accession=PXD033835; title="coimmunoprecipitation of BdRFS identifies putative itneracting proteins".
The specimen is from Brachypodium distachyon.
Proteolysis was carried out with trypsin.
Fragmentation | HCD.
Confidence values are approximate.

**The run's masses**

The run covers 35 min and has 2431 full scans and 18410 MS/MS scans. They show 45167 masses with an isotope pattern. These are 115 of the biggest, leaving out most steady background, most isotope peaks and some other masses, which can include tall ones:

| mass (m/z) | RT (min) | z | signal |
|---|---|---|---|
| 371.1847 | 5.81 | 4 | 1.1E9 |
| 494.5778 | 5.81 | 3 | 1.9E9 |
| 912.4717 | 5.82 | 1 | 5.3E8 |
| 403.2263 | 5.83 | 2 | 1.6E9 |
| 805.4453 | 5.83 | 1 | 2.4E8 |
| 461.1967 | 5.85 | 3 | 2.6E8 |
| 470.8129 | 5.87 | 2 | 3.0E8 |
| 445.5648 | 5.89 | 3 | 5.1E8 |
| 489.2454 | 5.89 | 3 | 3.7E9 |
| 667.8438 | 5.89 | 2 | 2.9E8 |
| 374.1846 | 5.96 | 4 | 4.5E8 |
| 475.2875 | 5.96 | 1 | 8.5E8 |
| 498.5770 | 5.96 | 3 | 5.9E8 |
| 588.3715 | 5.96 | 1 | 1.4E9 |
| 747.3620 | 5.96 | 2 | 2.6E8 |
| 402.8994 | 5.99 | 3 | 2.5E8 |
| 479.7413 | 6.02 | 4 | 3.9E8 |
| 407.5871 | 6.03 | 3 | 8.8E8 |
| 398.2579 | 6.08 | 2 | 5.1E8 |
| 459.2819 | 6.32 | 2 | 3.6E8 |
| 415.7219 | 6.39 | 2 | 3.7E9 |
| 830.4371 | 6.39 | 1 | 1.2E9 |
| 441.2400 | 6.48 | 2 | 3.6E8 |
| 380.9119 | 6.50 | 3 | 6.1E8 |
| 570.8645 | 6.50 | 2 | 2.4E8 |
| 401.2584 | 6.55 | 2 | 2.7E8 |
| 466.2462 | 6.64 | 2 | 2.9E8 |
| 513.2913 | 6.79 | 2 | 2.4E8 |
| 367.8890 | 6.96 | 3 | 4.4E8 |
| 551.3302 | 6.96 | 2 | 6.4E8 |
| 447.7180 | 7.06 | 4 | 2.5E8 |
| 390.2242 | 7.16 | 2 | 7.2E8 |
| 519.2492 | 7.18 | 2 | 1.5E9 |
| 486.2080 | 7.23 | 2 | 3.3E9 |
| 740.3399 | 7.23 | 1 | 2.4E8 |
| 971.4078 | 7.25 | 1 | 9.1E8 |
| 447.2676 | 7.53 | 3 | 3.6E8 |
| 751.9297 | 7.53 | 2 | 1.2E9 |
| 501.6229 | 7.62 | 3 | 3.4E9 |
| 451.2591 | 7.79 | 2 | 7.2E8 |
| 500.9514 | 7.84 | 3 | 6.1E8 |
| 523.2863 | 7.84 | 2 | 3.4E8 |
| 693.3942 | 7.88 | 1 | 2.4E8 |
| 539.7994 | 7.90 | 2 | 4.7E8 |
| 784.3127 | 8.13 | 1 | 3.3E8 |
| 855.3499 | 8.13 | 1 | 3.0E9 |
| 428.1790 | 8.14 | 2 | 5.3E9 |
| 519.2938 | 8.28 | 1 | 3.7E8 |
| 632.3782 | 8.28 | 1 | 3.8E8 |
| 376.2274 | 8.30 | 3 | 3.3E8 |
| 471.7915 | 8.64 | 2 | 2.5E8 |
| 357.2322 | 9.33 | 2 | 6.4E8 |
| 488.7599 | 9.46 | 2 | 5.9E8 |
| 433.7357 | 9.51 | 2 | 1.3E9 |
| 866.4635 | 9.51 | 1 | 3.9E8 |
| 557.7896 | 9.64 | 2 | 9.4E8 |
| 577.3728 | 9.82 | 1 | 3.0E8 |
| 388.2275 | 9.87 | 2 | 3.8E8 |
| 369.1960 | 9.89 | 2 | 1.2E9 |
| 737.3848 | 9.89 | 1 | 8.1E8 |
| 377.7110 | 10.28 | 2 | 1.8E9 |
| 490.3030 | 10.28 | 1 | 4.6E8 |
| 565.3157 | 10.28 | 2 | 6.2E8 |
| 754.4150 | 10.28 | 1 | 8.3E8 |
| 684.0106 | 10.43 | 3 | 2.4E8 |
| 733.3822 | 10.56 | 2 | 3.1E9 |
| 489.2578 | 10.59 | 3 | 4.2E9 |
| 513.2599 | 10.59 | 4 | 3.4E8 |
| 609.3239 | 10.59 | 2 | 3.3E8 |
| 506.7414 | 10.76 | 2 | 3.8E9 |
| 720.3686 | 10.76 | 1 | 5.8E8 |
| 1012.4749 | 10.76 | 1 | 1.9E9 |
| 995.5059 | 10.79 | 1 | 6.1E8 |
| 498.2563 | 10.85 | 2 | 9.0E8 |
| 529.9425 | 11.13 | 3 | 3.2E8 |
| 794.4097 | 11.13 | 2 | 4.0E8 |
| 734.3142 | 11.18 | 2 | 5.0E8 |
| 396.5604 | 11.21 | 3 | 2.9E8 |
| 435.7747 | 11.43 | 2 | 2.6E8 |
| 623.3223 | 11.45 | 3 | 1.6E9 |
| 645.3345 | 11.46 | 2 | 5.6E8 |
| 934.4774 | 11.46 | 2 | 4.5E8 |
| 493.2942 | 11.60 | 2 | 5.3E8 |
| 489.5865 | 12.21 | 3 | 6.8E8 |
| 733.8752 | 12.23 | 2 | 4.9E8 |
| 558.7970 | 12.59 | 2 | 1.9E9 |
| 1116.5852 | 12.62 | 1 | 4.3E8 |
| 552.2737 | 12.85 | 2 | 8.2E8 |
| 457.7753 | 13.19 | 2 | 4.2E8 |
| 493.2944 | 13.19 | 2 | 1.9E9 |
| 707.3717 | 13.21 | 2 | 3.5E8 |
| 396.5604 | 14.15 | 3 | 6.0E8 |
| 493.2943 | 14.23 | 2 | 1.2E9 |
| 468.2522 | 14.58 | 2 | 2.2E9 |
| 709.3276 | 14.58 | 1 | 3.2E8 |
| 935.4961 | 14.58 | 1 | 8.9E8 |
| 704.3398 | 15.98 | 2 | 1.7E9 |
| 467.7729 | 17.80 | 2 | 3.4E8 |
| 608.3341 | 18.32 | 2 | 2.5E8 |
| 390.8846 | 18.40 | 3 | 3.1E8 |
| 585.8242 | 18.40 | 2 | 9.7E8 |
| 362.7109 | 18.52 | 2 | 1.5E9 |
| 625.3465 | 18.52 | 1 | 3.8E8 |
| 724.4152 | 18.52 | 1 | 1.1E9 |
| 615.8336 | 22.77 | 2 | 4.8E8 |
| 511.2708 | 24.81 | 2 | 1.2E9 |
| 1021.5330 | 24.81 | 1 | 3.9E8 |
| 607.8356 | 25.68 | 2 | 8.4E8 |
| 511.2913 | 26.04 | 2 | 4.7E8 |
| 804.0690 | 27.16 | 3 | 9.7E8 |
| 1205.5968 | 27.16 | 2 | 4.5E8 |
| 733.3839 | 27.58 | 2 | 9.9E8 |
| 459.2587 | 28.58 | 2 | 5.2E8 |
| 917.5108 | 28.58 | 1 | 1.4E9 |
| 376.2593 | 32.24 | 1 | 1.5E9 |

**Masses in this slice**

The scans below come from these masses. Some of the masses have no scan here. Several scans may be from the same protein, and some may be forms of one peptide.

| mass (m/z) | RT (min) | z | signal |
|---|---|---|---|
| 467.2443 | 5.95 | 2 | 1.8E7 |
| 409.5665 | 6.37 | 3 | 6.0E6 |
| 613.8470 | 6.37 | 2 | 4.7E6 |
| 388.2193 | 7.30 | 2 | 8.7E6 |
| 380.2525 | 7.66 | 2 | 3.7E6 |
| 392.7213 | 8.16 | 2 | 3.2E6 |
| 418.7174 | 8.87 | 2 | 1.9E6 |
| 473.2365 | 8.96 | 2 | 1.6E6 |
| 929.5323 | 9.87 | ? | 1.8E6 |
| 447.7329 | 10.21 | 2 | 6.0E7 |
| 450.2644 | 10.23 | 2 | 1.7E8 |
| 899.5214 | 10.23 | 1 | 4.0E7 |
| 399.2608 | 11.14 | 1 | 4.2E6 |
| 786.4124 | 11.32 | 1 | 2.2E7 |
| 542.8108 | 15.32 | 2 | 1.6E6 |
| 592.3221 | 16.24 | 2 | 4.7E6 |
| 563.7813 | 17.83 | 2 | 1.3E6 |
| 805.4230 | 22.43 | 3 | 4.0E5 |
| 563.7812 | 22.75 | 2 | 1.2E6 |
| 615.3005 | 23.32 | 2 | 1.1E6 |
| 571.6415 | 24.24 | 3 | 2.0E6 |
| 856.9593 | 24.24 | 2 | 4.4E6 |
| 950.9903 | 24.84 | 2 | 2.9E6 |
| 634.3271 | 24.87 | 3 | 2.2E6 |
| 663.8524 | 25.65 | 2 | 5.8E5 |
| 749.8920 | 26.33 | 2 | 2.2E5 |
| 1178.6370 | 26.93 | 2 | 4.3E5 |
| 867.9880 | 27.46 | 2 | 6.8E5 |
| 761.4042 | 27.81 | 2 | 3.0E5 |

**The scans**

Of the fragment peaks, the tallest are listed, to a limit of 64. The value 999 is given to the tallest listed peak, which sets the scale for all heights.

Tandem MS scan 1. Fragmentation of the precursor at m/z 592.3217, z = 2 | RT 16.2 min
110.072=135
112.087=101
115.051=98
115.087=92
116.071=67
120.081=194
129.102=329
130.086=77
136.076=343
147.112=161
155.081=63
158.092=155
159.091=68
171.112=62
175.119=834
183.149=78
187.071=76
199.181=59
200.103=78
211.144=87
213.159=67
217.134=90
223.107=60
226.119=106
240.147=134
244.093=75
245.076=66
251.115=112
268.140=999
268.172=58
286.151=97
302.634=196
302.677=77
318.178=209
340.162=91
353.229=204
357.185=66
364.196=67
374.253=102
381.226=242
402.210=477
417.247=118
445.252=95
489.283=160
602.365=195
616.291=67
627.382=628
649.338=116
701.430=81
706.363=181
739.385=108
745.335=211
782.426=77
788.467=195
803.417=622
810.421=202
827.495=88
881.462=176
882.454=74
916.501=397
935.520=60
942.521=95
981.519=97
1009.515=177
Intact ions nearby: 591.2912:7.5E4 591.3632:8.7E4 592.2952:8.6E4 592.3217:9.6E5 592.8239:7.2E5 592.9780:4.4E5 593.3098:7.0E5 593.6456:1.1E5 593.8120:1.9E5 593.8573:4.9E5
Assignments: 175.12: y1 +R, 445.25: y4 +AAQ, 649.34: y6 +GF, 706.36: y7 +G, 803.42: y8 +P, 402.21: y8++, 916.50: y9 +L, 268.14: b2 +(pyro)-QR, 381.23: b3 +L, 739.39: b7, 810.42: b8 +A, 881.46: b9 +A, 1009.52: b10 +Q, 158.09: y1-NH3, 286.15: y2-NH3, 357.19: y3-NH3, 251.12: b2-NH3, 364.20: b3-NH3, 240.15: a2, 353.23: a3, 782.43: a8, 115.05: internal GG, 155.08: internal PG, 183.15: internal LP-CO, 200.10: internal AQ, 211.14: internal LP, 112.09: Imm-R-NH3, 120.08: Imm-F
Peptide matches:
  (pyro)-QRLPGGFAAQR | 0.99

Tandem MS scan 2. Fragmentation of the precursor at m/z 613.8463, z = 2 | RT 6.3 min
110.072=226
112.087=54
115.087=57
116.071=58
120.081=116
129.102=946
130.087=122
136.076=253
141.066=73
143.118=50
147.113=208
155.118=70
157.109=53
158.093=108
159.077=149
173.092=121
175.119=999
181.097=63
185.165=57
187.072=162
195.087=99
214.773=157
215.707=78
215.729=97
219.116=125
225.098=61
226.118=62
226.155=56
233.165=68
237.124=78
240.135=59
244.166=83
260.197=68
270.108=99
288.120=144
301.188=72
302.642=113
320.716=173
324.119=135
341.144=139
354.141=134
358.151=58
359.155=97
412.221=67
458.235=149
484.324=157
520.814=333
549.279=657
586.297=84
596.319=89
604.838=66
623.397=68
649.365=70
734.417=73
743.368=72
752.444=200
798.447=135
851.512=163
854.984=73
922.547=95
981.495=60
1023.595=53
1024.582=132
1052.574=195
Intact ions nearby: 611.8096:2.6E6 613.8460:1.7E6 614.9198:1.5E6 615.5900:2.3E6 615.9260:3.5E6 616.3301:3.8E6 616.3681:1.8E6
Assignments: 175.12: y1 +R, 484.32: y4 +PLV, 320.72: y5++ +R, 520.81: y9++, 187.07: b2 +GE, 288.12: b3 +T, 359.16: b4 +A, 743.37: b7 +VER, 1052.57: b10 +PLV, 157.11: y1-H2O, 158.09: y1-NH3, 623.40: y5-NH3, 752.44: y6-NH3, 851.51: y7-NH3, 922.55: y8-NH3, 1023.60: y9-NH3, 270.11: b3-H2O, 341.14: b4-H2O, 159.08: a2, 1024.58: a10, 604.84: p-H2O++, 112.09: Imm-R-NH3
Peptide matches:
  GETAVERPLVR | 0.95

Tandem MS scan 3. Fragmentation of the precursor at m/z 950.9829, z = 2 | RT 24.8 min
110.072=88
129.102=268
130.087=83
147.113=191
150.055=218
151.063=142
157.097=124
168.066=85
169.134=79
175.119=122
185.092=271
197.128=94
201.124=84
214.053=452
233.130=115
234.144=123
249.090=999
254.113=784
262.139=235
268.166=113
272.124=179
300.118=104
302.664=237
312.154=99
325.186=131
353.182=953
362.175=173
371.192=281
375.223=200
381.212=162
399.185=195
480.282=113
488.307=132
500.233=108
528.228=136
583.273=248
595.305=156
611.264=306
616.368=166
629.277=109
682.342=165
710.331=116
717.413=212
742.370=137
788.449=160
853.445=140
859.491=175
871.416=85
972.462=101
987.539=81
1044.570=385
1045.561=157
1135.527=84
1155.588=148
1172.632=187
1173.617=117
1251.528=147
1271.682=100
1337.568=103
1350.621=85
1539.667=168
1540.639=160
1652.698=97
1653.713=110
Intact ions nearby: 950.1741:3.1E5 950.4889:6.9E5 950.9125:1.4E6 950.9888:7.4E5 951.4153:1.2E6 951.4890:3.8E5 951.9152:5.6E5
Assignments: 175.12: y1 +R, 1251.53: y10, 1350.62: y11 +V, 268.17: b3 +GLP, 110.07: Imm-H
Peptide matches:
  GLPVALVEYEGEQHGFR | 0.70
  EHIAAYGEGNERRLTGK | 0.10
  other | 0.20
More than one sequence is compatible with the scan.

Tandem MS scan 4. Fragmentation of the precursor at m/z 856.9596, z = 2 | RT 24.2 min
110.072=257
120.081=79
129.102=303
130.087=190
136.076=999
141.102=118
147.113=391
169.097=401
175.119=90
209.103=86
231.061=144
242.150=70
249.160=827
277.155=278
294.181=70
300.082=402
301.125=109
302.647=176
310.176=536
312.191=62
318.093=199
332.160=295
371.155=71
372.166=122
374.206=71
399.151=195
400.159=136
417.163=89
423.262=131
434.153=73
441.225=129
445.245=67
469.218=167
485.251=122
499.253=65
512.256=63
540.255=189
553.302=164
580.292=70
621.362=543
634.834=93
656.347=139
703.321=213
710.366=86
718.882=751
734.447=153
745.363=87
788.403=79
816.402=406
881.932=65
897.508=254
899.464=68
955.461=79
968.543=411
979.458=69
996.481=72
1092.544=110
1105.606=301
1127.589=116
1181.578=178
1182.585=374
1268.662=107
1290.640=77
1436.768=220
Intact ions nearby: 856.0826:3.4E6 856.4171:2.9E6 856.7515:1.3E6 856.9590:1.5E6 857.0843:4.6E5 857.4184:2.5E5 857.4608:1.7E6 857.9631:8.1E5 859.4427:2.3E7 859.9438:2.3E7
Assignments: 147.11: y1 +K, 310.18: y2 +Y, 423.26: y3 +L, 621.36: y5 +PT, 734.45: y6 +L, 897.51: y7 +Y, 968.54: y8 +A, 1105.61: y9 +H, 553.30: y9++, 1268.66: y10 +Y, 634.83: y10++, 1436.77: y12 +PA, 718.88: y12++, 277.16: b2 +YL, 374.21: b3 +P, 445.25: b4 +A, 745.36: b6 +YH, 816.40: b7 +A, 979.46: b8 +Y, 1092.54: b9 +L, 1290.64: b11 +PT, 129.10: y1-H2O, 130.09: y1-NH3, 710.37: y12-NH3++, 249.16: a2, 141.10: internal PA-CO, 169.10: internal PA, 209.10: internal HA, 294.18: internal LPT-H2O, 312.19: internal LPT, 332.16: internal PAY, 372.17: internal AYH, 469.22: internal PAYH, 485.25: internal HAYL, 540.26: internal PAYHA, 703.32: internal PAYHAY, 110.07: Imm-H, 136.08: Imm-Y
Peptide matches:
  YLPAYHAYLPTLYK | 0.99

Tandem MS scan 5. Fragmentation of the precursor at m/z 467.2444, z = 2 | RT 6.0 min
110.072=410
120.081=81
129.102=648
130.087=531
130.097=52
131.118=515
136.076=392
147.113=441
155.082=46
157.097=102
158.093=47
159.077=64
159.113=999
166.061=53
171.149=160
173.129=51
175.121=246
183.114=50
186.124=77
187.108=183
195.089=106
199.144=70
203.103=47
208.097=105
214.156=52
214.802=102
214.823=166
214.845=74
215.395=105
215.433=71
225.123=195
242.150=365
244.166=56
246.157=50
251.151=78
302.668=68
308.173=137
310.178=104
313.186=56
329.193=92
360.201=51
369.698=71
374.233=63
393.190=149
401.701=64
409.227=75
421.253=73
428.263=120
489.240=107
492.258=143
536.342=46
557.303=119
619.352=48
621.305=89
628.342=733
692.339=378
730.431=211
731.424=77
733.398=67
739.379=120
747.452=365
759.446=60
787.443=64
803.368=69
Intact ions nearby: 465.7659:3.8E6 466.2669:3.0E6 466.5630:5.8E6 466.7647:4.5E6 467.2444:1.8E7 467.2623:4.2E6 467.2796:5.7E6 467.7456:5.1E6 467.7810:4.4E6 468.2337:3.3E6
Assignments: 175.12: y1 +R, 393.19: y3 +AM(ox), 492.26: y4 +V, 621.31: y5 +E, 692.34: y6 +A, 242.15: b2 +LQ, 313.19: b3 +A, 158.09: y1-NH3, 329.19: y3-CH4SO, 428.26: y4-CH4SO, 557.30: y5-CH4SO, 628.34: y6-CH4SO, 803.37: y7-NH3, 401.70: y7-H2O++, 225.12: b2-NH3, 214.16: a2
Peptide matches:
  LQAEVAM(ox)R | 0.99

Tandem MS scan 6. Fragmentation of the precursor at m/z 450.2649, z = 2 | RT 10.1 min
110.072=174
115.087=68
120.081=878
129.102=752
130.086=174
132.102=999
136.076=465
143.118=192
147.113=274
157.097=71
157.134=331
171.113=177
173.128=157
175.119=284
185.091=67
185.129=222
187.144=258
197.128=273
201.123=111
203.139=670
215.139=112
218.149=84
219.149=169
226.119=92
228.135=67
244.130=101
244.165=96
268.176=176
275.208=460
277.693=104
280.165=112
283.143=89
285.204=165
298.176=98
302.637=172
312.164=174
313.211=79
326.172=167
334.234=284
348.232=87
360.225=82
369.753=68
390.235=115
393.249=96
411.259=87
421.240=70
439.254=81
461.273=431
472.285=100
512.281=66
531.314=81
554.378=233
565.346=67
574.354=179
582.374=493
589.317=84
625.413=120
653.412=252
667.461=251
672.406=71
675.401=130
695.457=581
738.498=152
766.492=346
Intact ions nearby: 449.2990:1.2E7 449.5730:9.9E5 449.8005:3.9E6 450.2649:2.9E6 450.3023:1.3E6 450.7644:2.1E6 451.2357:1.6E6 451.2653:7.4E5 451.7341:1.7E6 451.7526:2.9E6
Assignments: 147.11: y1 +K, 275.21: y2 +K, 390.24: y3 +D, 461.27: y4 +A, 574.35: y5 +L, 675.40: y6 +T, 326.17: b3 +(pyro)-QLT, 439.25: b4 +L, 129.10: y1-H2O, 130.09: y1-NH3, 421.24: b4-H2O, 197.13: a2, 298.18: a3, 411.26: a4
Peptide matches:
  (pyro)-QLTLADKK | 0.99

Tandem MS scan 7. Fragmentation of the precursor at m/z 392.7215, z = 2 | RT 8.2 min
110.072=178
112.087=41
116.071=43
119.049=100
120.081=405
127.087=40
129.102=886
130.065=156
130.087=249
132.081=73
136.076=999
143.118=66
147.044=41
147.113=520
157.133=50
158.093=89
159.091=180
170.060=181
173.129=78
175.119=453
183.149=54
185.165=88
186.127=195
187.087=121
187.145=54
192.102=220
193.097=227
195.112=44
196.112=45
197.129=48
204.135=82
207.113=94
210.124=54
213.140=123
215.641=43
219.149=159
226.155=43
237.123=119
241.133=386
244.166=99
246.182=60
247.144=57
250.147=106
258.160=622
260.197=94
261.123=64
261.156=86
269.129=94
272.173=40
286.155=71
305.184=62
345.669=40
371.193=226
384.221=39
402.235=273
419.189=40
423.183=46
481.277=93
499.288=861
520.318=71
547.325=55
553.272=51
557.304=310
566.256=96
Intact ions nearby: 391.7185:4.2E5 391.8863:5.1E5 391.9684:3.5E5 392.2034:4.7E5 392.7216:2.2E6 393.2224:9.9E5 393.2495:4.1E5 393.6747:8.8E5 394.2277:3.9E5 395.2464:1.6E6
Assignments: 147.11: y1 +K, 204.14: y2 +G, 305.18: y3 +T, 402.24: y4 +P, 499.29: y5 +P, 250.15: y5++, 286.16: b2 +WV, 129.10: y1-H2O, 130.09: y1-NH3, 384.22: y4-H2O, 481.28: y5-H2O, 258.16: a2, 159.09: Imm-W
Peptide matches:
  WVPPTGK | 0.99

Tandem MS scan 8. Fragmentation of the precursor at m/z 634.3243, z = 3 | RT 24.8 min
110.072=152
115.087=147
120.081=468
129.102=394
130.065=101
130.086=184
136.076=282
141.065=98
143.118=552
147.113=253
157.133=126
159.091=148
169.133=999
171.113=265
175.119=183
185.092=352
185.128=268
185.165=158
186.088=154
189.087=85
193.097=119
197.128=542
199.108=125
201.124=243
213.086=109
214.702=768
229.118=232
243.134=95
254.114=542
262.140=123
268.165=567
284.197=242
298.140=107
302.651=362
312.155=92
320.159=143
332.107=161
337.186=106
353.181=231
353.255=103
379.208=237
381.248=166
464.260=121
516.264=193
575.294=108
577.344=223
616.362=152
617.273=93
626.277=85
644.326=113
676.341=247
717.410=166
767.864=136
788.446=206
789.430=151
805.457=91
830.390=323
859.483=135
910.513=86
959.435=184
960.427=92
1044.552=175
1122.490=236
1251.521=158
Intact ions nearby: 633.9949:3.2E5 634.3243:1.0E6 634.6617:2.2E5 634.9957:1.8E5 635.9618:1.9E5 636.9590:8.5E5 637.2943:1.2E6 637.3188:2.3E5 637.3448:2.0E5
Assignments: 175.12: y1 +R, 379.21: y3 +GF, 516.26: y4 +H, 644.33: y5 +Q, 830.39: y7 +GE, 959.44: y8 +E, 1122.49: y9 +Y, 1251.52: y10 +E, 626.28: y10++, 767.86: y13++ +ALV, 171.11: b2 +GL, 268.17: b3 +P, 617.27: y10-H2O++, 143.12: a2, 284.20: internal VAL, 381.25: internal LPVA, 110.07: Imm-H, 120.08: Imm-F, 136.08: Imm-Y
Peptide matches:
  GLPVALVEYEGEQHGFR | 0.99

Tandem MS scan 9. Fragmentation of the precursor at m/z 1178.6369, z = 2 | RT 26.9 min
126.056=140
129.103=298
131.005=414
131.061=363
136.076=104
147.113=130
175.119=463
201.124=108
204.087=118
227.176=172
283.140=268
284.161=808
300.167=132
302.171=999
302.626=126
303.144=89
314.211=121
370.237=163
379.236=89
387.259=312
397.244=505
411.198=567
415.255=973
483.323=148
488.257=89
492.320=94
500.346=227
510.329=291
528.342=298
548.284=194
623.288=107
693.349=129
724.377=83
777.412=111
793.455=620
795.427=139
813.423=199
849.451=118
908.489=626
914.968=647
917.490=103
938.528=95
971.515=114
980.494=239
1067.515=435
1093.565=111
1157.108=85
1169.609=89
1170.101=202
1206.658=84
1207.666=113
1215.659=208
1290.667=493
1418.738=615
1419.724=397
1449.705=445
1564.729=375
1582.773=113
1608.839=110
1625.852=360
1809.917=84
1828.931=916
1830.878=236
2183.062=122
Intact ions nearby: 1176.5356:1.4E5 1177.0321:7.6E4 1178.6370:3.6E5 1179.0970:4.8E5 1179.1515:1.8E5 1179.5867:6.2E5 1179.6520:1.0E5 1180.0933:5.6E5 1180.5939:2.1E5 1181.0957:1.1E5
Assignments: 175.12: y1 +R, 488.26: y4 +ANQ, 724.38: y6 +HV, 795.43: y7 +A, 908.49: y8 +L, 917.49: y16++, 1169.61: p-NH3++, 136.08: Imm-Y, 1170.10: p-NH3++ iso1
Peptide matches:
  TYGLSPDKETLEILAHVANQR as its M+1 isotope | 0.65
  AFSSM(ox)VLIIRELQSFALQMR | 0.10
  other | 0.25
More than one sequence is compatible with the scan.

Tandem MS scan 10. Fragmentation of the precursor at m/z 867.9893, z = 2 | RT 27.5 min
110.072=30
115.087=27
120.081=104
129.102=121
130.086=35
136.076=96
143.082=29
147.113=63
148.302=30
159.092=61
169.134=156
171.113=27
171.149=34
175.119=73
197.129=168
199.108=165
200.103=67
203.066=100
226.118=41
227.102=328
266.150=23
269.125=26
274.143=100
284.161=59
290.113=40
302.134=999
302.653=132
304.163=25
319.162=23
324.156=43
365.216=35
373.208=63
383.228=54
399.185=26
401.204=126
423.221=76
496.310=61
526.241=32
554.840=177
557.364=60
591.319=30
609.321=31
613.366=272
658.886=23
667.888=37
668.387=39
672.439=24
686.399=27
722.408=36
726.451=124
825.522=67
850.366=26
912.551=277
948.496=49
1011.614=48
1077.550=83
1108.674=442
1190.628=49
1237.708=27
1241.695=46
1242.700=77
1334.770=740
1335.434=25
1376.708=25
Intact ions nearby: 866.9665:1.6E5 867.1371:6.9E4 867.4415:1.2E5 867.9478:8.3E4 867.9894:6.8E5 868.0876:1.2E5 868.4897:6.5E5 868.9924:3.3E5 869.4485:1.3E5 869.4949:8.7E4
Assignments: 175.12: y1 +R, 304.16: y2 +E, 613.37: y5 +PVI, 726.45: y6 +I, 825.52: y7 +V, 912.55: y8 +S, 1011.61: y9 +V, 1108.67: y10 +P, 554.84: y10++, 1237.71: y11 +E, 1334.77: y12 +P, 667.89: y12++, 203.07: b2 +SD, 302.13: b3 +V, 401.20: b4 +V, 658.89: y12-H2O++, 274.14: a3, 373.21: a4, 169.13: internal VP-CO, 197.13: internal VP, 199.11: internal PE-CO, 227.10: internal PE, 266.15: internal PVS-H2O, 284.16: internal PVS, 324.16: internal PEP, 383.23: internal PVSV, 423.22: internal VPEP, 496.31: internal PVSVI, 609.32: internal PEPVSV, 668.39: y12++ iso1
Peptide matches:
  SDVVPEPVSVIPVIER | 0.99

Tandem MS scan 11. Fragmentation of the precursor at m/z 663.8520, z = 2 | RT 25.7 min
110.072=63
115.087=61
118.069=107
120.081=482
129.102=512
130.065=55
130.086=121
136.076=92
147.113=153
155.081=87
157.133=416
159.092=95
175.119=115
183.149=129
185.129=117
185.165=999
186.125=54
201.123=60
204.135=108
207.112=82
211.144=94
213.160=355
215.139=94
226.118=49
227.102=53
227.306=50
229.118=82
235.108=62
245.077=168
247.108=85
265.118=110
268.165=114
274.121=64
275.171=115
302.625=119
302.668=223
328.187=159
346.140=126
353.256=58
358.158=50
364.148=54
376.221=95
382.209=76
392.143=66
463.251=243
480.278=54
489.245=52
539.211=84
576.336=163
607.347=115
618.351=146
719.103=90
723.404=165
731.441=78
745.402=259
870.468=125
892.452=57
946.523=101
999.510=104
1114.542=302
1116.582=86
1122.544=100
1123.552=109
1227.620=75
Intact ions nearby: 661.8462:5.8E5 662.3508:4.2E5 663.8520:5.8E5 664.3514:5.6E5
Assignments: 147.11: y1 +K, 204.14: y2 +G, 275.17: y3 +A, 376.22: y4 +T, 463.25: y5 +S, 576.34: y6 +L, 723.40: y7 +F, 870.47: y8 +F, 999.51: y9 +E, 1114.54: y10 +D, 1227.62: y11 +L, 213.16: b2 +VL, 328.19: b3 +D, 129.10: y1-H2O, 130.09: y1-NH3, 186.13: y2-H2O, 185.17: a2, 201.12: internal LS, 229.12: internal LD, 245.08: internal DE, 358.16: internal LDE, 392.14: internal DEF, 539.21: internal DEFF, 120.08: Imm-F
Peptide matches:
  VLDEFFLSTAGK | 0.99

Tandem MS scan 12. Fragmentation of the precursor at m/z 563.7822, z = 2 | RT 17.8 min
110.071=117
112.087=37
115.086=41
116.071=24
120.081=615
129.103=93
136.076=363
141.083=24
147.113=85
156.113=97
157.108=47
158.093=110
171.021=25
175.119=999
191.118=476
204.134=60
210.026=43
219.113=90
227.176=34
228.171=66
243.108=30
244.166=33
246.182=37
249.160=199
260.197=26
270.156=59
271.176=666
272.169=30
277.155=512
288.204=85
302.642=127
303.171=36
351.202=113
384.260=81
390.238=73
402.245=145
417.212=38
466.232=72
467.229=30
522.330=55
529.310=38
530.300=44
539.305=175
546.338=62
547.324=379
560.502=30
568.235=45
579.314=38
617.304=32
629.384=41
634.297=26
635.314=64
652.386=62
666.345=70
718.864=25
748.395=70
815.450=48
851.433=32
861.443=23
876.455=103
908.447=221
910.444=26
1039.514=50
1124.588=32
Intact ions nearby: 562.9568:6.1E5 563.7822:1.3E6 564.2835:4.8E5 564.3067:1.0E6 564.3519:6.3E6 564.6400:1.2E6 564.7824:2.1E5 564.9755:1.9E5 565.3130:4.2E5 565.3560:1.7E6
Assignments: 147.11: y1 +K, 204.13: y2 +G, 351.20: y3 +F, 466.23: y4 +D, 579.31: y5 +L, 666.35: y6 +S, 851.43: y8 +GQ, 908.45: y9 +G, 219.11: b2 +AF, 129.10: y1-H2O, 417.21: y8-H2O++, 191.12: a2, 243.11: internal GGQ, 120.08: Imm-F
Peptide matches:
  AFGGQSLDFGK | 0.99

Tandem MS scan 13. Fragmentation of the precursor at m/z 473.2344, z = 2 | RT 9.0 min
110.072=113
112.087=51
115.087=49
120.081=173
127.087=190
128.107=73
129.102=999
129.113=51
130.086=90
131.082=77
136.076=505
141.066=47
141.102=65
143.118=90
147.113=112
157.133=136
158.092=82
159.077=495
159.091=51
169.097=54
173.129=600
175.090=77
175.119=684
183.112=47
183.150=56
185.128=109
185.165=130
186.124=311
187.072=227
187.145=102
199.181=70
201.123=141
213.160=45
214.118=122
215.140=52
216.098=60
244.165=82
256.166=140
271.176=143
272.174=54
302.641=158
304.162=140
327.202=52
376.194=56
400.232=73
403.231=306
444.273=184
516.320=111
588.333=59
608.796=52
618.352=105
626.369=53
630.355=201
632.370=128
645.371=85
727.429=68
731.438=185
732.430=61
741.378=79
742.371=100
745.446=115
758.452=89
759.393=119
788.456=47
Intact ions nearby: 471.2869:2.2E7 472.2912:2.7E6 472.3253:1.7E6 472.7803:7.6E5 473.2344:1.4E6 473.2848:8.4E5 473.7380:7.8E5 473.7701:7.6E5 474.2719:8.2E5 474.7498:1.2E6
Assignments: 175.12: y1 +R, 304.16: y2 +E, 403.23: y3 +V, 516.32: y4 +I, 630.36: y5 +N, 759.39: y6 +E, 187.07: b2 +DA, 158.09: y1-NH3, 742.37: y6-NH3, 159.08: a2, 327.20: internal NIV, 112.09: Imm-R-NH3, 129.11: Imm-R
Peptide matches:
  DAENIVER | 0.99

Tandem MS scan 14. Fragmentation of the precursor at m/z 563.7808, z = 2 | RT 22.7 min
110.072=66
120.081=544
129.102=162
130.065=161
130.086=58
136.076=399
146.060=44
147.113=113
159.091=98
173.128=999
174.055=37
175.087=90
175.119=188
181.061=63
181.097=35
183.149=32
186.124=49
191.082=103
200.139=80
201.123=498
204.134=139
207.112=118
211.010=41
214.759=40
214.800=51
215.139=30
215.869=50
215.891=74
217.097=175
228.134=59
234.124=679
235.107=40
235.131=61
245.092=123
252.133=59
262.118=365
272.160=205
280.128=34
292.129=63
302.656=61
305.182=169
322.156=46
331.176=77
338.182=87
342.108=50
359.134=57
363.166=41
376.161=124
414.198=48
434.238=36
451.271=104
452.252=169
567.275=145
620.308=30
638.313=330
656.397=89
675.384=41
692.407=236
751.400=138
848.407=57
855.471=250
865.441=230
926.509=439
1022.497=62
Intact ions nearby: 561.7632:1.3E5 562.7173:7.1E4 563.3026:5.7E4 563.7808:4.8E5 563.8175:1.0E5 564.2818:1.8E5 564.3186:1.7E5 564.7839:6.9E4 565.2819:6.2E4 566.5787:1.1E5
Assignments: 147.11: y1 +K, 204.13: y2 +G, 305.18: y3 +T, 452.25: y4 +F, 567.28: y5 +D, 638.31: y6 +A, 751.40: y7 +I, 865.44: y8 +N, 262.12: b2 +NF, 376.16: b3 +N, 129.10: y1-H2O, 130.09: y1-NH3, 186.12: y2-H2O, 434.24: y4-H2O, 620.31: y6-H2O, 848.41: y8-NH3, 245.09: b2-NH3, 359.13: b3-NH3, 234.12: a2, 414.20: internal NIAD, 120.08: Imm-F
Peptide matches:
  NFNIADFTGK | 0.99
Likely also present: SLAYQILYR, charge 2, m/z 563.82; its peaks: 175.12: y1, 201.12: b2, 272.16: b3, 338.18: y2, 692.41: y5, 855.47: y6, 926.51: y7

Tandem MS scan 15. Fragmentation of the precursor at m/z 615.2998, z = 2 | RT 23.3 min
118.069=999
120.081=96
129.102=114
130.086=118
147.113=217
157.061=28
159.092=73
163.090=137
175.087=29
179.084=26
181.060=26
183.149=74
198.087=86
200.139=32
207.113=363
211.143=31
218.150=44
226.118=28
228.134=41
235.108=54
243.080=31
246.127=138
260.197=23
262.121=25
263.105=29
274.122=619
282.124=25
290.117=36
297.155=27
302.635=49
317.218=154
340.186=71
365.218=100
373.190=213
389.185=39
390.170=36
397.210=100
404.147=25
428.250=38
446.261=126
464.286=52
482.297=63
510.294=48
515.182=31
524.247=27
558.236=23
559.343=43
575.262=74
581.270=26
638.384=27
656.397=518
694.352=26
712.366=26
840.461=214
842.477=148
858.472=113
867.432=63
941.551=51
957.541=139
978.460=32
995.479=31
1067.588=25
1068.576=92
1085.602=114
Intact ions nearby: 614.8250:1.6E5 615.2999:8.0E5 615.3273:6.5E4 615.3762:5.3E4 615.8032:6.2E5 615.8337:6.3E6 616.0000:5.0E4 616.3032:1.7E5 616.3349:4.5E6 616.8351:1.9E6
Assignments: -
Peptide matches: not identified

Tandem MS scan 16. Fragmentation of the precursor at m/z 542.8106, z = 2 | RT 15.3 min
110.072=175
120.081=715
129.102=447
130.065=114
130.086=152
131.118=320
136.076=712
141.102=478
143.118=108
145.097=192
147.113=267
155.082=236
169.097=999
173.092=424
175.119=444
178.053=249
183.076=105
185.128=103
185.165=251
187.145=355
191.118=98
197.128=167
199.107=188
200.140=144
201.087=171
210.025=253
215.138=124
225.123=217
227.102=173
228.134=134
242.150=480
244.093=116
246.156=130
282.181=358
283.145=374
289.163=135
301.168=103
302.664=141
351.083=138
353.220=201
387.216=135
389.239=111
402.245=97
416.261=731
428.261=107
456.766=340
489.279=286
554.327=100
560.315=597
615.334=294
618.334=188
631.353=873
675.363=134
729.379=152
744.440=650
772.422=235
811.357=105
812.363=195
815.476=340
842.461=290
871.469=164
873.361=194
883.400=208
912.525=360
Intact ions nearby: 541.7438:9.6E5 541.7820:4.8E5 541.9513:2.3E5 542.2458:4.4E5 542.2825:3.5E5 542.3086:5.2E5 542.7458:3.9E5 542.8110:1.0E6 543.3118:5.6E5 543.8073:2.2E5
Assignments: 175.12: y1 +R, 289.16: y3 +GG, 402.25: y4 +L, 489.28: y5 +S, 560.32: y6 +A, 631.35: y7 +A, 744.44: y8 +L, 815.48: y9 +A, 912.53: y10 +P, 456.77: y10++, 173.09: b2 +AT, 155.08: b2-H2O, 145.10: a2, 242.15: a3, 228.13: internal LGG, 282.18: internal PAL, 353.22: internal PALA
Peptide matches:
  ATPALAASLGGR | 0.99

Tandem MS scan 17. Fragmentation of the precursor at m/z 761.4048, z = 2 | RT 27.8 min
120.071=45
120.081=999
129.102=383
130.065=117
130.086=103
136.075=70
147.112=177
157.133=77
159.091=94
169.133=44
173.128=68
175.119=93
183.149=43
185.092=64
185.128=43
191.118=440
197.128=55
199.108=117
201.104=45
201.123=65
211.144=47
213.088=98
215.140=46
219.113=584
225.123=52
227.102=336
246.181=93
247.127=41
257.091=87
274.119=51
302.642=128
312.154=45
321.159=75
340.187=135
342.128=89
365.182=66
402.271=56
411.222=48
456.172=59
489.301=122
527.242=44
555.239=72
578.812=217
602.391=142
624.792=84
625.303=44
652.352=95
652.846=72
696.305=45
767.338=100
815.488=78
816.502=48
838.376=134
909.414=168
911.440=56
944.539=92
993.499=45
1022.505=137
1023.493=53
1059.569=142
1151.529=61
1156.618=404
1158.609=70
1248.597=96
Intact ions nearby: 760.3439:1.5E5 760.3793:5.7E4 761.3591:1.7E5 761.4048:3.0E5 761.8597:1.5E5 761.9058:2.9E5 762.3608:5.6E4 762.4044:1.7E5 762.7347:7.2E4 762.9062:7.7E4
Assignments: 147.11: y1 +K, 246.18: y2 +V, 402.27: y4 +GV, 489.30: y5 +S, 602.39: y6 +L, 815.49: y8 +NV, 944.54: y9 +E, 1059.57: y10 +D, 1156.62: y11 +P, 578.81: y11++, 652.35: y12++ +F, 219.11: b2 +AF, 129.10: y1-H2O, 130.09: y1-NH3, 201.10: b2-H2O, 191.12: a2, 173.13: internal LS-CO, 185.09: internal PD-CO, 201.12: internal LS, 213.09: internal PD, 342.13: internal PDE, 456.17: internal PDEN, 555.24: internal PDENV, 120.08: Imm-F
Peptide matches:
  AFFPDENVLSGVVK | 0.99

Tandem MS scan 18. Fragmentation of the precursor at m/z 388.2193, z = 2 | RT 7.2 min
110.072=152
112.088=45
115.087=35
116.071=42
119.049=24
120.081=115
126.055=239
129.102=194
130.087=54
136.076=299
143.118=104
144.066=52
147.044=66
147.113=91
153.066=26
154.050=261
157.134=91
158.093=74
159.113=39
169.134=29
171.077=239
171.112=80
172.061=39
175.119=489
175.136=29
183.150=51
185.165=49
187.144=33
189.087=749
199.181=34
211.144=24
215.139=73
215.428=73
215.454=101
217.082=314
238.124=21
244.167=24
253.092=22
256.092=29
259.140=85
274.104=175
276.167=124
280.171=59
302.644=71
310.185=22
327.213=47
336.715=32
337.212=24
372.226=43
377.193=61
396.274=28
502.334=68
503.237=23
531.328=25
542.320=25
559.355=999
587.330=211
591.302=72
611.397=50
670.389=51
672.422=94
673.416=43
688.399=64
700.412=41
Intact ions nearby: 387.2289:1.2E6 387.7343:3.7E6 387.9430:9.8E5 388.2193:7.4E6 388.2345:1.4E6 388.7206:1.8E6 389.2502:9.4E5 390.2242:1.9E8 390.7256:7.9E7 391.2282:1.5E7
Assignments: 175.12: y1 +R, 276.17: y2 +T, 502.33: y4 +LL, 559.36: y5 +G, 688.40: y6 +E, 217.08: b2 +SE, 274.10: b3 +G, 158.09: y1-NH3, 259.14: y2-NH3, 372.23: y3-NH3, 670.39: y6-H2O, 256.09: b3-H2O, 189.09: a2, 143.12: internal GL-CO, 171.11: internal GL, 187.14: internal LT-CO, 215.14: internal LT, 112.09: Imm-R-NH3
Peptide matches:
  SEGLLTR | 0.85
  other | 0.15

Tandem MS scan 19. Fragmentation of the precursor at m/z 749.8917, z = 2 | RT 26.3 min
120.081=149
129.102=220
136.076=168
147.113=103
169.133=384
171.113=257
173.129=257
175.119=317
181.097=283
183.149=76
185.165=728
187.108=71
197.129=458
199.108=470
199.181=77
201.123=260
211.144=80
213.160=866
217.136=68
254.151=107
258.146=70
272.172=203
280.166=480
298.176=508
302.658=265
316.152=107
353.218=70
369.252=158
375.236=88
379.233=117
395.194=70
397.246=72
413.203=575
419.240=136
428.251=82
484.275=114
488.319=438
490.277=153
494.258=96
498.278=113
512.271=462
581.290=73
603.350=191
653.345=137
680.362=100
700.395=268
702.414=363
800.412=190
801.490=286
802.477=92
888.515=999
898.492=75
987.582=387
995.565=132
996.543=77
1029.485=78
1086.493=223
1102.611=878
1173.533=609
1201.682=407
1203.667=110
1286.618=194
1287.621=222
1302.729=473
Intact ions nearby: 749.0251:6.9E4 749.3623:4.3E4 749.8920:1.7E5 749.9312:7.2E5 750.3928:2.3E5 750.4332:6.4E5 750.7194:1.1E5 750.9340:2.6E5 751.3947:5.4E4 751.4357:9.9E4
Assignments: 175.12: y1 +R, 272.17: y2 +P, 419.24: y3 +F, 490.28: y4 +A, 653.35: y5 +Y, 800.41: y6 +F, 1029.49: y8 +ND, 1086.49: y9 +G, 1173.53: y10 +S, 1286.62: y11 +I, 213.16: b2 +VL, 185.17: a2, 258.15: internal ISG, 120.08: Imm-F, 136.08: Imm-Y, 1287.62: y11 iso1
Peptide matches:
  VLISGNDFYAFPR | 0.99
Likely also present: VPTVDVSVVDLTVR, charge 2, m/z 749.93; its peaks: 197.13: b2, 298.18: b3, 375.24: y3, 397.25: b4, 488.32: y4, 512.27: b5, 603.35: y5, 702.41: y6, 888.52: y8, 987.58: y9, 1102.61: y10, 1201.68: y11, 1302.73: y12

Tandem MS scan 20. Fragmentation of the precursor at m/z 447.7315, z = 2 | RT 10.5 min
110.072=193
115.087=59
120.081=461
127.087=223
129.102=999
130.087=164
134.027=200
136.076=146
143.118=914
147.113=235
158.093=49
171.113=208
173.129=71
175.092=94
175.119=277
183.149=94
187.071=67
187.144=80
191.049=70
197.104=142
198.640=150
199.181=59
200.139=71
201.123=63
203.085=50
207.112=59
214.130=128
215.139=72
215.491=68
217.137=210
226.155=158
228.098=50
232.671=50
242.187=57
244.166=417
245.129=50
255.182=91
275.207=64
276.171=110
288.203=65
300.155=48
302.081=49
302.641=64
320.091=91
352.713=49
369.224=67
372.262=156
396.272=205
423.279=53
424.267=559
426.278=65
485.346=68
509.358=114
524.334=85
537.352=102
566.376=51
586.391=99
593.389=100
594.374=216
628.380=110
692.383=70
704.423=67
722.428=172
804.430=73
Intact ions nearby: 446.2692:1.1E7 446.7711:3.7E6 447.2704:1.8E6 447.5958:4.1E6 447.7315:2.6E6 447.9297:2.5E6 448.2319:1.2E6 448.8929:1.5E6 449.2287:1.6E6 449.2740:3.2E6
Assignments: -
Peptide matches: no peptide assigned

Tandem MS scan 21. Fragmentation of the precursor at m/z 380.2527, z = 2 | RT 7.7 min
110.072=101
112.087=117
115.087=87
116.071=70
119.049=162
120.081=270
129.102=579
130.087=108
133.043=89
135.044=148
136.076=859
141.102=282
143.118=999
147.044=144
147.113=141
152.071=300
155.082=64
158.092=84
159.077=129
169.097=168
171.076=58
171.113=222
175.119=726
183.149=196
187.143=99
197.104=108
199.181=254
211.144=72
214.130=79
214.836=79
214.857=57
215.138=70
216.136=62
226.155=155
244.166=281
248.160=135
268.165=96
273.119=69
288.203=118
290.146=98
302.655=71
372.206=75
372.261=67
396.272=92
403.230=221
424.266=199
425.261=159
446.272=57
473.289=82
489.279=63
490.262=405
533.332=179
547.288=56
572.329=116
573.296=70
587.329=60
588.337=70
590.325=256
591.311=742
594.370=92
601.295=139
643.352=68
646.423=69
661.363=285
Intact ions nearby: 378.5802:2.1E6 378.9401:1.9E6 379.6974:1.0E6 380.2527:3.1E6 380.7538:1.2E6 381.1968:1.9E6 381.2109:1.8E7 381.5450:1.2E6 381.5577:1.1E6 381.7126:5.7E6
Assignments: 147.11: y1 +K, 248.16: y2 +T, 533.33: y5 +ATI, 646.42: y6 +I, 129.10: y1-H2O, 130.09: y1-NH3, 199.18: a2
Peptide matches:
  IIATITK | 0.75
  other | 0.25

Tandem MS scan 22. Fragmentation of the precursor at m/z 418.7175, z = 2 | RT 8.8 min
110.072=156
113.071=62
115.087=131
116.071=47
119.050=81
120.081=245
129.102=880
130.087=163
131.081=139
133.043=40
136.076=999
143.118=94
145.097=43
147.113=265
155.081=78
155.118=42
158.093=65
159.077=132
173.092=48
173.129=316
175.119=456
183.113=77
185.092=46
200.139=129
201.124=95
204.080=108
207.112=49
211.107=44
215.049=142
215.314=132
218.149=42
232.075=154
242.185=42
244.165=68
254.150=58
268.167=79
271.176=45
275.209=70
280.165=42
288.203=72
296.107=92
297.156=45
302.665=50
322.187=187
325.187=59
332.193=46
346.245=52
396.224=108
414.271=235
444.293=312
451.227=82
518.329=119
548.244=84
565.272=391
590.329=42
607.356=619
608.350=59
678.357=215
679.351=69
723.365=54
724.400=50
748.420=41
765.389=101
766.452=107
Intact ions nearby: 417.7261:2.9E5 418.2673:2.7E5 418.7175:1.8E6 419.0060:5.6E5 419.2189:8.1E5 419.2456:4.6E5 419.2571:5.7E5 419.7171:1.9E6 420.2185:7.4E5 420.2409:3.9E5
Assignments: 175.12: y1 +R, 322.19: y2 +F, 451.23: y3 +E, 565.27: y4 +N, 678.36: y5 +L, 765.39: y6 +S, 159.08: b2 +AS, 158.09: y1-NH3, 548.24: y4-NH3, 254.15: b3-H2O, 131.08: a2, 244.17: a3, 120.08: Imm-F
Peptide matches:
  ASLNEFR | 0.98

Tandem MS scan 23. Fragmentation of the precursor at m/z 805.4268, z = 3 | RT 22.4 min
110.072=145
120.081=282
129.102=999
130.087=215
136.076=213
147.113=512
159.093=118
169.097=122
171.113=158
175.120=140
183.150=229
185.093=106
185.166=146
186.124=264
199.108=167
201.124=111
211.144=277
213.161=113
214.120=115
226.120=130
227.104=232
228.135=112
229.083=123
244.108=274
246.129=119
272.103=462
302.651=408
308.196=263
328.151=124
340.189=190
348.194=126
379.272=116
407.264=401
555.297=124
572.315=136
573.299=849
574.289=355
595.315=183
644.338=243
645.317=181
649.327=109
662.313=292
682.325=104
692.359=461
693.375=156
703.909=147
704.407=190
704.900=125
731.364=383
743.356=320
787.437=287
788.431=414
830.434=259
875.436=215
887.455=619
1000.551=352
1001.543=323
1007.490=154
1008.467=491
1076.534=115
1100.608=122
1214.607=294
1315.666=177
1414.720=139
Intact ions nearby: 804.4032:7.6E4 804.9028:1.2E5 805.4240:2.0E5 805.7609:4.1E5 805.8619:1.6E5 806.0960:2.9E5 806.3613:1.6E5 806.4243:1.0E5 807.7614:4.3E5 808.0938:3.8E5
Assignments: 147.11: y1 +K, 348.19: y4 +GSG, 573.30: y6 +PQ, 644.34: y7 +A, 731.36: y8 +S, 830.43: y9 +V, 887.46: y10 +G, 1000.55: y11 +I, 703.91: y15++, 1008.47: b9, 1315.67: b12 +PPL, 1414.72: b13 +V, 129.10: y1-H2O, 130.09: y1-NH3, 186.12: y2-H2O, 555.30: y6-H2O, 199.11: b2-NH3, 649.33: b12-H2O++, 308.20: internal IPP, 340.19: internal EIP, 407.26: internal PPLV, 136.08: Imm-Y, 704.41: y15++ iso1
Peptide matches:
  SKYN(deam)QGSEIPPLVIGVSAPQGSGK | 0.45
  SKYNQ(deam)GSEIPPLVIGVSAPQGSGK | 0.40
  other | 0.15
The peaks do not settle the modification site.

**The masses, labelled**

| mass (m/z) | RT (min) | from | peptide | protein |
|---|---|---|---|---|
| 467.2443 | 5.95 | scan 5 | LQAEVAM(ox)R | Phosphoribulokinase/uridine kinase domain-containing protein (I1HQF4) |
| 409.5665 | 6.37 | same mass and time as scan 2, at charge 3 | GETAVERPLVR | Protein disulfide-isomerase (I1IMR6) |
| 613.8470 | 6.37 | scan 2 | GETAVERPLVR | Protein disulfide-isomerase (I1IMR6) |
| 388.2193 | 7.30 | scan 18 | SEGLLTR | Small ribosomal subunit protein uS9c (I1GMV8) |
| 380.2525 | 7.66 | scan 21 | IIATITK (uncertain) | Thioredoxin domain-containing protein (I1IAR3), if the peptide is right |
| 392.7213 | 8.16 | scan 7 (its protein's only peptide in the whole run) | WVPPTGK | Branched-chain-amino-acid aminotransferase (I1I5Z3) (rests on one peptide) |
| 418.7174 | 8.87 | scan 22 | ASLNEFR | phosphoribosylformylglycinamidine synthase (A0A0Q3JFG1) |
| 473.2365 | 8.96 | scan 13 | DAENIVER | Beta-adaptin-like protein (I1H5D9) |
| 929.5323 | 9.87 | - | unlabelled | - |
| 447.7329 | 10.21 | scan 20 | unlabelled | - |
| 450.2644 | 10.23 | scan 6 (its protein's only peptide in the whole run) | (pyro)-QLTLADKK | CS domain-containing protein (A0A0Q3FEB7) (rests on one peptide) |
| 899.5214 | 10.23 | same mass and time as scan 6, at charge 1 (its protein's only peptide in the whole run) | (pyro)-QLTLADKK | CS domain-containing protein (A0A0Q3FEB7) (rests on one peptide) |
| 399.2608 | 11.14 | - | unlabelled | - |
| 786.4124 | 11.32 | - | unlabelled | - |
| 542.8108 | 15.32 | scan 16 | ATPALAASLGGR | S-methyl-5-thioribose kinase (I1J366) |
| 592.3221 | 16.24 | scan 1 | (pyro)-QRLPGGFAAQR | Small ribosomal subunit protein uS9c (I1GMV8) |
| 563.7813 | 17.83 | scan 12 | AFGGQSLDFGK | Succinate dehydrogenase [ubiquinone] flavoprotein subunit, mitochondrial (I1GMR9) |
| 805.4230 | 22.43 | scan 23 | SKYN(deam)QGSEIPPLVIGVSAPQGSGK (site uncertain) | Phosphoribulokinase/uridine kinase domain-containing protein (I1HQF4) |
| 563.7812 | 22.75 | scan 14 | NFNIADFTGK | VDE lipocalin domain-containing protein (I1IWZ4) |
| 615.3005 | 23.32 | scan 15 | unlabelled | - |
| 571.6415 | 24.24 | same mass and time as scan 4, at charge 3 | YLPAYHAYLPTLYK | Phosphoribulokinase/uridine kinase domain-containing protein (I1HQF4) |
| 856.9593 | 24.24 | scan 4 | YLPAYHAYLPTLYK | Phosphoribulokinase/uridine kinase domain-containing protein (I1HQF4) |
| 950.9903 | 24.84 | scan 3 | GLPVALVEYEGEQHGFR (uncertain) | Peptidase S9 prolyl oligopeptidase catalytic domain-containing protein (I1GZT3), if the peptide is right |
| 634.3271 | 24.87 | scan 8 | GLPVALVEYEGEQHGFR | Peptidase S9 prolyl oligopeptidase catalytic domain-containing protein (I1GZT3) |
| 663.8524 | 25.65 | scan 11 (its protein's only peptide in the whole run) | VLDEFFLSTAGK | 5'-deoxynucleotidase (I1HPU1) (rests on one peptide) |
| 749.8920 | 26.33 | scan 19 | VLISGNDFYAFPR | Peptidase S9 prolyl oligopeptidase catalytic domain-containing protein (I1GZT3) |
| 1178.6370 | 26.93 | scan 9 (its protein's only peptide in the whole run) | TYGLSPDKETLEILAHVANQR as its M+1 isotope (uncertain) | UspA domain-containing protein (I1HCF1), if the peptide is right (rests on one peptide) |
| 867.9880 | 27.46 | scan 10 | SDVVPEPVSVIPVIER | phosphoribosylformylglycinamidine synthase (A0A0Q3JFG1) |
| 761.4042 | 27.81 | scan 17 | AFFPDENVLSGVVK | phosphoribosylformylglycinamidine synthase (A0A0Q3JFG1) |

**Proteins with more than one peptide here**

- Scans 1 and 18: 2 peptides of Small ribosomal subunit protein uS9c (LOC100832075, I1GMV8). These scans cover residues 88-98 and 194-200 of its 224 residues.
- Scans 4, 5 and 23: 3 peptides of Phosphoribulokinase/uridine kinase domain-containing protein (LOC100840924, I1HQF4). These scans cover residues 163-186, 356-363 and 382-395 of its 421 residues.
- Scans 8 and 19: 2 peptides of Peptidase S9 prolyl oligopeptidase catalytic domain-containing protein (LOC100823141, I1GZT3). These scans cover residues 225-237 and 662-678 of its 716 residues. Scan 3 may belong here too.
- Scans 10, 17 and 22: 3 peptides of phosphoribosylformylglycinamidine synthase (LOC100822243, A0A0Q3JFG1). These scans cover residues 261-276, 1192-1198 and 1323-1336 of its 1421 residues.